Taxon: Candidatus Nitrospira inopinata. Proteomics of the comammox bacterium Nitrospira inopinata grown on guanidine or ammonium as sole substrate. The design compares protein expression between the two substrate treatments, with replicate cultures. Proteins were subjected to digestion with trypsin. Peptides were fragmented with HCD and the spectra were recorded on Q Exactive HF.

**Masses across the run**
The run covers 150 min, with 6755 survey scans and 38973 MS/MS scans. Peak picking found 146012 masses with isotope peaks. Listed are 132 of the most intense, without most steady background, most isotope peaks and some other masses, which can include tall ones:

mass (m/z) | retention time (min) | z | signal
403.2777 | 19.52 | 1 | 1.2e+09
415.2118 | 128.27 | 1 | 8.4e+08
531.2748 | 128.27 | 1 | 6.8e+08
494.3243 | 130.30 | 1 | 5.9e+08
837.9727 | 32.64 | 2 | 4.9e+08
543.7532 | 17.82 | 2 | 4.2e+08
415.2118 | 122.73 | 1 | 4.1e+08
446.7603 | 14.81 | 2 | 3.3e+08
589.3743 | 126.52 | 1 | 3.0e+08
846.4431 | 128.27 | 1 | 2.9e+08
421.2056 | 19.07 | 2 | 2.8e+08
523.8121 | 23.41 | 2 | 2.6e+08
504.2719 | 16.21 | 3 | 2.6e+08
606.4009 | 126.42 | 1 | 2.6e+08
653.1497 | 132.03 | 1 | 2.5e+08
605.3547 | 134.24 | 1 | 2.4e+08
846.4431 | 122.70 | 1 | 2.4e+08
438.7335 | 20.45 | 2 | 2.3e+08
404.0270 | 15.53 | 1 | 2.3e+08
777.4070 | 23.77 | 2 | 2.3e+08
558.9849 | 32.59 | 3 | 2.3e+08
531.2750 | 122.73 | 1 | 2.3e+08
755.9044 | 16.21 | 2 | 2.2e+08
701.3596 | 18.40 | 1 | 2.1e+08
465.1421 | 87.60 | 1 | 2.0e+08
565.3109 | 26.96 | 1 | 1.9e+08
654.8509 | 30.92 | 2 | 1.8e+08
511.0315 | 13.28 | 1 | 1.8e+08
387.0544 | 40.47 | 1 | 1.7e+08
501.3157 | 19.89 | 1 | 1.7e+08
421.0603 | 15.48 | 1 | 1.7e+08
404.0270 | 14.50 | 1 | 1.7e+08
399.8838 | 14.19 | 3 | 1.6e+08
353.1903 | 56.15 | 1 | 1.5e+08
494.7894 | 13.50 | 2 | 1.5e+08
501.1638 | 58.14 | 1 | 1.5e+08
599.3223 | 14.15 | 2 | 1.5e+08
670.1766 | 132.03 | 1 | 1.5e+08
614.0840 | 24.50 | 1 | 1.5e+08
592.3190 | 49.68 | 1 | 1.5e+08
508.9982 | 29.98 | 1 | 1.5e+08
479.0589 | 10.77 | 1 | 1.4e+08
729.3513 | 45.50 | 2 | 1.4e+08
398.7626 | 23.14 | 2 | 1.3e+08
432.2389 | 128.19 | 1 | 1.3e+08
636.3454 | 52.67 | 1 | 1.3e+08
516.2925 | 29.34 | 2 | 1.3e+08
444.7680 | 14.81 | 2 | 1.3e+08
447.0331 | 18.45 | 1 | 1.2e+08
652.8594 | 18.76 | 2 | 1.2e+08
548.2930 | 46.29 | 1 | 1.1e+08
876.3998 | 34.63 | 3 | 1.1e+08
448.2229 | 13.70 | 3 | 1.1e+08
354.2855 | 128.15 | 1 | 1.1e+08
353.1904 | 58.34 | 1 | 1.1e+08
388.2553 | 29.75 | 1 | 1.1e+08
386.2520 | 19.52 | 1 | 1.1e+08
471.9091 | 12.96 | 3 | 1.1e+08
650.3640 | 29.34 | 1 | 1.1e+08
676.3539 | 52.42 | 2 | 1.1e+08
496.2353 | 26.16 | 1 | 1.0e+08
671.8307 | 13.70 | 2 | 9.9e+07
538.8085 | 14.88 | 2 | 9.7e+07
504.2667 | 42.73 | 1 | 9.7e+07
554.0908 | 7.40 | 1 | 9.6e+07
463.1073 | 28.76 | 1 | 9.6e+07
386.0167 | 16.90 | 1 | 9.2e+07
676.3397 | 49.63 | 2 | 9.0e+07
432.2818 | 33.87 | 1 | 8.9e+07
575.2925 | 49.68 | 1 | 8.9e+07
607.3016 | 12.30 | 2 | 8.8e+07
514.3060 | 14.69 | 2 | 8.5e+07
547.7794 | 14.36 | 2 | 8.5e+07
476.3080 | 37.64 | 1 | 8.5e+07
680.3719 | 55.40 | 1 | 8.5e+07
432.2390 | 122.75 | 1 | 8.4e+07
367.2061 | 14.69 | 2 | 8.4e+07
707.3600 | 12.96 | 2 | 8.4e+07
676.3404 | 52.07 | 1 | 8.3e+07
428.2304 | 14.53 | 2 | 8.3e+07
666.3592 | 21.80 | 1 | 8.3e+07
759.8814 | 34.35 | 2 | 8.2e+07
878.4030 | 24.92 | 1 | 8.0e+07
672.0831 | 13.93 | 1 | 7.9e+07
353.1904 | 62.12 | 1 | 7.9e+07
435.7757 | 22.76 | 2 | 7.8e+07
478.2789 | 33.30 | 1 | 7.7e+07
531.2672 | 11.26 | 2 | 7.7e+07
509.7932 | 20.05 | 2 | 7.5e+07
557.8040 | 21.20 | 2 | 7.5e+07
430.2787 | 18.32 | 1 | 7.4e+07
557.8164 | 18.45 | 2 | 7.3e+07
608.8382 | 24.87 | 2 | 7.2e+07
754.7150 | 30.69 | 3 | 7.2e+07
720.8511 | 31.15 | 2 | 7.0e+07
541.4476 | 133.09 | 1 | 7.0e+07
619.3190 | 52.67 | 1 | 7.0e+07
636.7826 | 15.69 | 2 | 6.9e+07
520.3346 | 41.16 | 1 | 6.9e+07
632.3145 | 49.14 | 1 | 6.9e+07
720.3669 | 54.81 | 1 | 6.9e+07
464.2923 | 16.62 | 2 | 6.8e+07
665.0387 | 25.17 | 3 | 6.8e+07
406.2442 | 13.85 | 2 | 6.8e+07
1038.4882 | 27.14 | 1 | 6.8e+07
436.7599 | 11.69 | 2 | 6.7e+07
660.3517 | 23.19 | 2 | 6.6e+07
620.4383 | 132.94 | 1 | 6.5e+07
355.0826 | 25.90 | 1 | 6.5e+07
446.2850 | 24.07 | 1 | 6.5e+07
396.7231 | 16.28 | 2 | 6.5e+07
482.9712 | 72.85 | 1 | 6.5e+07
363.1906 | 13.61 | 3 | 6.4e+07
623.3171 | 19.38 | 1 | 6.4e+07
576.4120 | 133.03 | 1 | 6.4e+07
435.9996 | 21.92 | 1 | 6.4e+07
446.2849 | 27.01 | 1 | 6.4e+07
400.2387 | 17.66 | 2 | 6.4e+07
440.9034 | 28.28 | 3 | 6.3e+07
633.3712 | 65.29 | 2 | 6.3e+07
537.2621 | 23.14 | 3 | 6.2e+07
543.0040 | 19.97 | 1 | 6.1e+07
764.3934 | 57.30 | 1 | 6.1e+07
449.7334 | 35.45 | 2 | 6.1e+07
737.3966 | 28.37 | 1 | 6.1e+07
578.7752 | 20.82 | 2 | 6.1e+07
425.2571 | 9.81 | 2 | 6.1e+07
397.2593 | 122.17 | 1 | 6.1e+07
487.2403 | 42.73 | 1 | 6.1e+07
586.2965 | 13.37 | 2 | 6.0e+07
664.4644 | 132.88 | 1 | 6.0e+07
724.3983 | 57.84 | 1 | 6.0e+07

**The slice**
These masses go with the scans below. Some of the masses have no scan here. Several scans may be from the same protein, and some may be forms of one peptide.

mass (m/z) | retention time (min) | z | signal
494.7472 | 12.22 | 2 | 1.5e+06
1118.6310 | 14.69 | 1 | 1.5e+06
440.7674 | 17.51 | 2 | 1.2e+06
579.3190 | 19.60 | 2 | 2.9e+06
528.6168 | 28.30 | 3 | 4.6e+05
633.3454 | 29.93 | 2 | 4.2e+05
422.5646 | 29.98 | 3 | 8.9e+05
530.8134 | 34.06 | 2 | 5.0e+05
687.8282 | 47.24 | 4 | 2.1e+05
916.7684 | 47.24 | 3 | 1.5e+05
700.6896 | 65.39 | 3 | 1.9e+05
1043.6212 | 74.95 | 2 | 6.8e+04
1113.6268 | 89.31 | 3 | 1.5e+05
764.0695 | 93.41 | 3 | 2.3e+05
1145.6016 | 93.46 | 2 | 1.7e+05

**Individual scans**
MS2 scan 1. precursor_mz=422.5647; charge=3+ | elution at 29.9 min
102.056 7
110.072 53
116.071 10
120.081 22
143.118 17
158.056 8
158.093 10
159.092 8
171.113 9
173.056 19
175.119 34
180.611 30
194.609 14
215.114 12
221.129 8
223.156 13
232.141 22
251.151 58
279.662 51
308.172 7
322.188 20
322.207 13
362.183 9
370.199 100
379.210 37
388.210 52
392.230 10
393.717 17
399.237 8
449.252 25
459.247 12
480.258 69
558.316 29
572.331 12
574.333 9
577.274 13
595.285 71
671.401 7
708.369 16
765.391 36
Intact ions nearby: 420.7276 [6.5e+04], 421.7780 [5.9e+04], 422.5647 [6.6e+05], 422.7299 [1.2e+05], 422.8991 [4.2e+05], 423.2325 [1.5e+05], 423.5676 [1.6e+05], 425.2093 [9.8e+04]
Peak assignments:
110.072 immonium H
120.081 immonium F
143.118 internal LG-CO
158.093 y1-NH3
171.113 internal LG
175.119 y1
194.609 b3 2+
215.114 y2-NH3
223.156 a2
232.141 y2
251.151 b2
279.662 b5 2+
308.172 internal HLG
362.183 y3-NH3
370.199 b3-H2O
379.210 y3
388.210 b3
393.717 b7 2+
480.258 y4
558.316 b5
577.274 y5-H2O
595.285 y5
671.401 b6
708.369 y6
765.391 y7
Leading candidate: HLHLGLDTFGR, confident, 99%
Protein: PLD phosphodiesterase domain-containing protein (NITINOP_1834, A0A0S4KU02, Candidatus Nitrospira)

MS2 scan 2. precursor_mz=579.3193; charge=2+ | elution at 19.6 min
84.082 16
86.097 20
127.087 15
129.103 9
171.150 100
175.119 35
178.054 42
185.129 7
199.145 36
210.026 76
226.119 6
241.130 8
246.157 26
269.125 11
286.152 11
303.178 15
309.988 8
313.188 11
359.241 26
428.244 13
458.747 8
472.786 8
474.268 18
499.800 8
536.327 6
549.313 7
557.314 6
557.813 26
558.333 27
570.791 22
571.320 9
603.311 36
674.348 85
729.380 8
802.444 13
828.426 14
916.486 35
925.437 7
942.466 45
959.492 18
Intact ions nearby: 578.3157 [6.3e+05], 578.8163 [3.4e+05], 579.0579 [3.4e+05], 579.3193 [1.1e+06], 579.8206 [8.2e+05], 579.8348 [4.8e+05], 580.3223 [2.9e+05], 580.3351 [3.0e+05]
Peak assignments:
86.097 immonium L/I
171.150 a2
175.119 y1
185.129 internal LA
199.145 b2
246.157 y2
286.152 internal NK[Carbamyl]
313.188 b3
359.241 y3
474.268 y4
603.311 y5
674.348 y6
828.426 y7-NH3
942.466 y8-NH3
959.492 y8
Leading candidate: VVNK[Carbamyl]AEDLAR, likely, 75% / [Carbamyl]-VVNKAEDLAR, unlikely, 10%
Positional isomers that this scan does not fully resolve.
Protein: Biotin carboxylase (accC, A0A0S4KUJ0, Candidatus Nitrospira)

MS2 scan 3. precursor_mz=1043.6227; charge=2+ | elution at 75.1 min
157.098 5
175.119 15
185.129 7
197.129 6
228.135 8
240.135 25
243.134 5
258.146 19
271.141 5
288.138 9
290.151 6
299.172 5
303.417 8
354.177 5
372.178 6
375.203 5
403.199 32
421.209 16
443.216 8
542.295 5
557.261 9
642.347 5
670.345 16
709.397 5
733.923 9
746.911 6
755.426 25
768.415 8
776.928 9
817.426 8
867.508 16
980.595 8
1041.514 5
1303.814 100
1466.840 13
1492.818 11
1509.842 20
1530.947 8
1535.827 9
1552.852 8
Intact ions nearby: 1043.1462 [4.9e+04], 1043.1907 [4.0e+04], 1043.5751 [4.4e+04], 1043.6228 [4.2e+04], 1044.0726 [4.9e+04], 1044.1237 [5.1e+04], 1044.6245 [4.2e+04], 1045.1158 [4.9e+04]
Peak assignments:
175.119 y1
185.129 b2
228.135 internal LGG
372.178 internal IEE
443.216 b4
642.347 a7
670.345 b7
867.508 y9
980.595 y10
1303.814 y13
1530.947 y16
Leading candidate: AIEELGGIPLILPLVAGPSAR, probable, 90%
Protein: Putative Gamma-glutamyl-gamma-aminobutyrate hydrolase (NITINOP_1090, A0A0S4KNN0, Candidatus Nitrospira)

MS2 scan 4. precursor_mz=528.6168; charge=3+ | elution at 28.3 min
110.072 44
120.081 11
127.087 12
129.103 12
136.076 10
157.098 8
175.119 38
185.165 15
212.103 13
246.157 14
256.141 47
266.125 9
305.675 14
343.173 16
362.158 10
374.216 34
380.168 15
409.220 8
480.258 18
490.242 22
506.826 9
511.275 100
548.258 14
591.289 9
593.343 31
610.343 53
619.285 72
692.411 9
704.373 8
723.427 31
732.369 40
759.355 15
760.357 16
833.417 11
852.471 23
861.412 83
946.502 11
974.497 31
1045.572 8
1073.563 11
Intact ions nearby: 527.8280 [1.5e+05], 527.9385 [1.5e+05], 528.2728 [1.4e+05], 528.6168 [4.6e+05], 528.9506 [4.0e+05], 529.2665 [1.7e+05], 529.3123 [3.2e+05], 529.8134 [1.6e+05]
Peak assignments:
110.072 immonium H
120.081 immonium F
175.119 y1
246.157 y2
256.141 y4 2+
266.125 internal HQ
305.675 y5 2+
343.173 b3
374.216 y3
490.242 b4
511.275 y4
591.289 a5
610.343 y5
619.285 b5
704.373 a6
723.427 y6
732.369 b6
833.417 a7
852.471 y7
861.412 b7
946.502 a8
974.497 b8
1045.572 a9
1073.563 b9
Leading candidate: RADFELELVHQAR, confident, 99%
Protein: Putative Gamma-glutamyl-gamma-aminobutyrate hydrolase (NITINOP_1090, A0A0S4KNN0, Candidatus Nitrospira)

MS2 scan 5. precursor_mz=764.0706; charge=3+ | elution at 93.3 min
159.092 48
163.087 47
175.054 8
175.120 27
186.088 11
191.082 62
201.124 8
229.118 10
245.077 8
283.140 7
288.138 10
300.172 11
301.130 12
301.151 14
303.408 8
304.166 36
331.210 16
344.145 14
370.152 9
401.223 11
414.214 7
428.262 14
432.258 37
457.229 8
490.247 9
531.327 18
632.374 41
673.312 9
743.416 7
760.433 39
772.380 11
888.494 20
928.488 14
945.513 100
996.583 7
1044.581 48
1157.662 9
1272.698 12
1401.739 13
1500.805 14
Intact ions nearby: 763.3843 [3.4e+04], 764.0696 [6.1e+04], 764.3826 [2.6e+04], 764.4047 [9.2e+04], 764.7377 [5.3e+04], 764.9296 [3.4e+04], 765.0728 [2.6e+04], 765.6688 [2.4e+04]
Peak assignments:
159.092 immonium W
163.087 a1
175.120 y1
186.088 internal GQ
191.082 b1
201.124 internal TV
229.118 internal VE
245.077 internal ED
283.140 internal NSV-H2O
300.172 internal LW
301.130 internal WN
301.151 internal NSV
304.166 b2
331.210 y3
344.145 internal VED
414.214 internal LWN
432.258 y4
457.229 internal VEDI
490.247 b3
531.327 y5
632.374 y6
673.312 b5-H2O
760.433 y7
772.380 b6-H2O
888.494 y8
928.488 y9-NH3
945.513 y9
1044.581 y10
1157.662 y11
1272.698 y12
1401.739 y13
1500.805 y14
Leading candidate: [Carbamyl]-FLWNSVVEDIVGQQTVTGVR, probable, 85%
Protein: Thioredoxin reductase (trxB, A0A0S4KTK3, Candidatus Nitrospira)

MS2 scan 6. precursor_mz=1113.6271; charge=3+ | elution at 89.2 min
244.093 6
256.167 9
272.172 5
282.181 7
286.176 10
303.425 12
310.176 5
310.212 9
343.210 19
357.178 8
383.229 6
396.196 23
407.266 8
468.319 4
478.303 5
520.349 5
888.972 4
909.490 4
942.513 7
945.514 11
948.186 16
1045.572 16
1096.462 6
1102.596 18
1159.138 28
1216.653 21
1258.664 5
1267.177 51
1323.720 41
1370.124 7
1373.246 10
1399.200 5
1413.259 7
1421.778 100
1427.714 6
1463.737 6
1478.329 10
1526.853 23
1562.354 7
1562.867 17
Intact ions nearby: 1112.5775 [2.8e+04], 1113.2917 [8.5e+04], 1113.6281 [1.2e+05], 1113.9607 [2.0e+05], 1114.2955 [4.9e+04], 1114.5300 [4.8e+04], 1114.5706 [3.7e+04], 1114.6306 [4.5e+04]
Peak assignments:
244.093 internal GGE
272.172 y2
282.181 internal IAP
286.176 b3
310.212 internal LPV
343.210 y3
357.178 internal LGGE
383.229 b4
407.266 internal PLPV
478.303 b5-H2O
520.349 internal PLPVI
888.972 y17 2+
909.490 y8
945.514 y18 2+
1045.572 y20 2+
1102.596 y21 2+
1159.138 y22 2+
1216.653 y23 2+
1258.664 y24-NH3 2+
1267.177 y24 2+
1323.720 y25 2+
1373.246 y26 2+
1413.259 y27-NH3 2+
1421.778 y27 2+
1478.329 y28 2+
1526.853 y29 2+
1562.354 y30 2+
1562.867 y30 2+ isotope
Leading candidate: TIAPLPVITDLNSLLNAVVQLGGETPPRDAPR at M+1, confident, 99%
Protein: PLD phosphodiesterase domain-containing protein (NITINOP_1834, A0A0S4KU02, Candidatus Nitrospira)

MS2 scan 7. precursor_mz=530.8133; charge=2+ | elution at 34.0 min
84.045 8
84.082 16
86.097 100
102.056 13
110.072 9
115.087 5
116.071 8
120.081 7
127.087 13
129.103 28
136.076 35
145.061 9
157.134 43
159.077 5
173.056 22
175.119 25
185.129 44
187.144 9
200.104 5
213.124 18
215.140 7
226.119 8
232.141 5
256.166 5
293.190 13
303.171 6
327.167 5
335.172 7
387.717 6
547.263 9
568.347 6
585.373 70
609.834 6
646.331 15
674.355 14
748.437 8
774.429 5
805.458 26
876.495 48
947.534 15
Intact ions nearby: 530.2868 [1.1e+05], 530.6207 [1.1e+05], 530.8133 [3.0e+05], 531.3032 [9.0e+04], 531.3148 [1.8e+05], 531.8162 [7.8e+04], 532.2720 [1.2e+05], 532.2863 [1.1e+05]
Peak assignments:
86.097 immonium L/I
136.076 immonium Y
157.134 a2
175.119 y1
185.129 b2
200.104 internal AAG
256.166 b3
293.190 y5 2+
568.347 y5-NH3
585.373 y5
748.437 y6
805.458 y7
876.495 y8
947.534 y9
Leading candidate: LAAGYPLSIR, confident, 99%
Protein: Biotin carboxylase (accC, A0A0S4KUJ0, Candidatus Nitrospira)

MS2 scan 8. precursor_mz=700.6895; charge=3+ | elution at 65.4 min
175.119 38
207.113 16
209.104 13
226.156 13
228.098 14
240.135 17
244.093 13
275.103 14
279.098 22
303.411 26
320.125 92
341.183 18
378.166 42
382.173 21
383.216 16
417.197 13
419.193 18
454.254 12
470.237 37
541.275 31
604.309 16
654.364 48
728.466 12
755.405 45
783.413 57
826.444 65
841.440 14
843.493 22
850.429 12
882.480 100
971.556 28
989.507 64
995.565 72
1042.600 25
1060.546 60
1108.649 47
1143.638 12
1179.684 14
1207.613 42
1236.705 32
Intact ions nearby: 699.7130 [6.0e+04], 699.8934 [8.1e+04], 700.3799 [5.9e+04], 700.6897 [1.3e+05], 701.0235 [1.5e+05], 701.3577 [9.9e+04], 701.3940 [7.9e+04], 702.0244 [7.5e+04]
Peak assignments:
175.119 y1
209.104 internal AH
244.093 internal GEG
320.125 b3
383.216 y3
419.193 b4
454.254 y4
654.364 y6
783.413 y7
841.440 y17 2+
882.480 y8
995.565 y9
1108.649 y10
1179.684 y11
1236.705 y12
Leading candidate: DGFVMGEGAGALIVESLAHAR, confident, 99%
Protein: 3-oxoacyl-[acyl-carrier-protein] synthase 2 (fabF, A0A0S4L0J7, Candidatus Nitrospira)

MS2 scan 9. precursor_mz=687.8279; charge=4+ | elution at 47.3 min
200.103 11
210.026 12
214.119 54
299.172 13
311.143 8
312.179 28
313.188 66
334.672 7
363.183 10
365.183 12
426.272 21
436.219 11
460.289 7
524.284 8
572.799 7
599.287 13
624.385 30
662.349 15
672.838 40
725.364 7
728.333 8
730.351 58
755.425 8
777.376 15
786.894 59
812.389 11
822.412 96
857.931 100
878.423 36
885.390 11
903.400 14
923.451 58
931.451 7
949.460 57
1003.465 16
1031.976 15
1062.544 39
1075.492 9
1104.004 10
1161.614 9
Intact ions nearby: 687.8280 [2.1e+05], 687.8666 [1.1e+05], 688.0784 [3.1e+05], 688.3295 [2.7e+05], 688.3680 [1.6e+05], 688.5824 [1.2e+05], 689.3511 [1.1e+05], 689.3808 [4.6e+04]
Peak assignments:
200.103 b2
299.172 b3
312.179 y2
524.284 b6-H2O
572.799 y9 2+
599.287 y5
672.838 y11 2+
725.364 b9-H2O
728.333 y6
730.351 y12 2+
786.894 y13 2+
822.412 y14 2+
857.931 y15 2+
885.390 b10-H2O
903.400 b10
923.451 y16 2+
1003.465 y17 2+
1031.976 y18 2+
1104.004 y20 2+
Leading candidate: QAVTAAGSGC[Carbamidomethyl]MAAIDAERFLEASEHR, confident, 99%
Protein: Thioredoxin reductase (trxB, A0A0S4KTK3, Candidatus Nitrospira)

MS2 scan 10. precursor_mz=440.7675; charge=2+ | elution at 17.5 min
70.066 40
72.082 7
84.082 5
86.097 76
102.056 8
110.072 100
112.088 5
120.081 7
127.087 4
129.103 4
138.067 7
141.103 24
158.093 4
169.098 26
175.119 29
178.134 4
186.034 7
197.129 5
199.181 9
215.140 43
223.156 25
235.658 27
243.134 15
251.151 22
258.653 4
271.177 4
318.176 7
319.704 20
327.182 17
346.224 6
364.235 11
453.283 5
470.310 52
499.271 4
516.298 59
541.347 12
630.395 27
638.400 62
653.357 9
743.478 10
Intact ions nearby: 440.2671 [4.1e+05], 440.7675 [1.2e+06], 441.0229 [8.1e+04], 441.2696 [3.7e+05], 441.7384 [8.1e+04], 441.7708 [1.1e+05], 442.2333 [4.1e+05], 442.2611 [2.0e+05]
Peak assignments:
70.066 immonium P
72.082 immonium V
86.097 immonium L/I
102.056 immonium E
112.088 immonium R-NH3
141.103 internal PA-CO
158.093 y1-NH3
169.098 internal PA
175.119 y1
197.129 internal PV
215.140 a2
235.658 y4 2+
243.134 b2
271.177 y5 2+
319.704 y6 2+
453.283 y4-NH3
470.310 y4
541.347 y5
638.400 y6
Leading candidate: LEPAPVVR, probable, 95%
Protein: PLD phosphodiesterase domain-containing protein (NITINOP_1834, A0A0S4KU02, Candidatus Nitrospira)

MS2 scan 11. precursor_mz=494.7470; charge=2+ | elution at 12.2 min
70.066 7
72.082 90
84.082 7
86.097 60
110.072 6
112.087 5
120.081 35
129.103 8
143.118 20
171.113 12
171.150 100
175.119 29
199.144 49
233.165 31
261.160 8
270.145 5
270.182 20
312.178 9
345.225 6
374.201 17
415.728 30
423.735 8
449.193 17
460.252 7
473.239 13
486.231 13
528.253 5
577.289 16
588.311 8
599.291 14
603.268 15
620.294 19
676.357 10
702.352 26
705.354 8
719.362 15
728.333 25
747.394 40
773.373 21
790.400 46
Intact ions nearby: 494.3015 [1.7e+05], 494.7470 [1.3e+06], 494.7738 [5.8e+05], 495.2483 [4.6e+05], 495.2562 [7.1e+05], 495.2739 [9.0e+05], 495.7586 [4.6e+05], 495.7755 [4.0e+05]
Against scan 9, this peptide measures about 1759.80 Da lighter. The peaks in common include scan 9's y2, y5 and y6.
Peak assignments:
86.097 immonium L/I
110.072 immonium H
112.087 immonium R-NH3
120.081 immonium F
175.119 y1
233.165 a2
261.160 b2
312.178 y2
486.231 precursor-NH3 2+
528.253 y4
599.291 y5
728.333 y6
Leading candidate: FLEASEHR, probable, 90%
Protein: Thioredoxin reductase (trxB, A0A0S4KTK3, Candidatus Nitrospira)

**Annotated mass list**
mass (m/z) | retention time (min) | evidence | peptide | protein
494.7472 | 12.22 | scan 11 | FLEASEHR | trxB
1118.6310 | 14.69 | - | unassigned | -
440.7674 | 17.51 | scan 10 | LEPAPVVR | PLD phosphodiesterase domain-containing protein (A0A0S4KU02)
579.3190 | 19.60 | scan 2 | VVNK[Carbamyl]AEDLAR (site uncertain) | accC
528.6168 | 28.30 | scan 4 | RADFELELVHQAR | Putative Gamma-glutamyl-gamma-aminobutyrate hydrolase (A0A0S4KNN0)
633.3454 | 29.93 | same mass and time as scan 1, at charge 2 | HLHLGLDTFGR | PLD phosphodiesterase domain-containing protein (A0A0S4KU02)
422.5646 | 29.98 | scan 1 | HLHLGLDTFGR | PLD phosphodiesterase domain-containing protein (A0A0S4KU02)
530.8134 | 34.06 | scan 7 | LAAGYPLSIR | accC
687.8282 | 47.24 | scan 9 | QAVTAAGSGC[Carbamidomethyl]MAAIDAERFLEASEHR | trxB
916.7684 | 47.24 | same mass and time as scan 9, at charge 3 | QAVTAAGSGC[Carbamidomethyl]MAAIDAERFLEASEHR | trxB
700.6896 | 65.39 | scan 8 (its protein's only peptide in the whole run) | DGFVMGEGAGALIVESLAHAR | fabF (rests on one peptide)
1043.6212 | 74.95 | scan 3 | AIEELGGIPLILPLVAGPSAR | Putative Gamma-glutamyl-gamma-aminobutyrate hydrolase (A0A0S4KNN0)
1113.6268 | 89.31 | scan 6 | TIAPLPVITDLNSLLNAVVQLGGETPPRDAPR at M+1 | PLD phosphodiesterase domain-containing protein (A0A0S4KU02)
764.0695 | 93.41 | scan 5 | [Carbamyl]-FLWNSVVEDIVGQQTVTGVR | trxB
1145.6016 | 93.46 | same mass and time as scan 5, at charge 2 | [Carbamyl]-FLWNSVVEDIVGQQTVTGVR | trxB

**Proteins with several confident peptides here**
- Scans 1, 6 and 10: 3 peptides of PLD phosphodiesterase domain-containing protein (NITINOP_1834, A0A0S4KU02, Candidatus Nitrospira). These scans cover residues 281-291, 339-346 and 570-601 of its 1066 residues.
- Scans 2 and 7: 2 peptides of Biotin carboxylase (accC, A0A0S4KUJ0, Candidatus Nitrospira). These scans cover residues 170-179 and 315-324 of its 446 residues.
- Scans 3 and 4: 2 peptides of Putative Gamma-glutamyl-gamma-aminobutyrate hydrolase (NITINOP_1090, A0A0S4KNN0, Candidatus Nitrospira). These scans cover residues 35-55 and 94-106 of its 246 residues.
- Scans 5, 9 and 11: 3 peptides of Thioredoxin reductase (trxB, A0A0S4KTK3, Candidatus Nitrospira). These scans cover residues 195-214 and 282-307 of its 307 residues.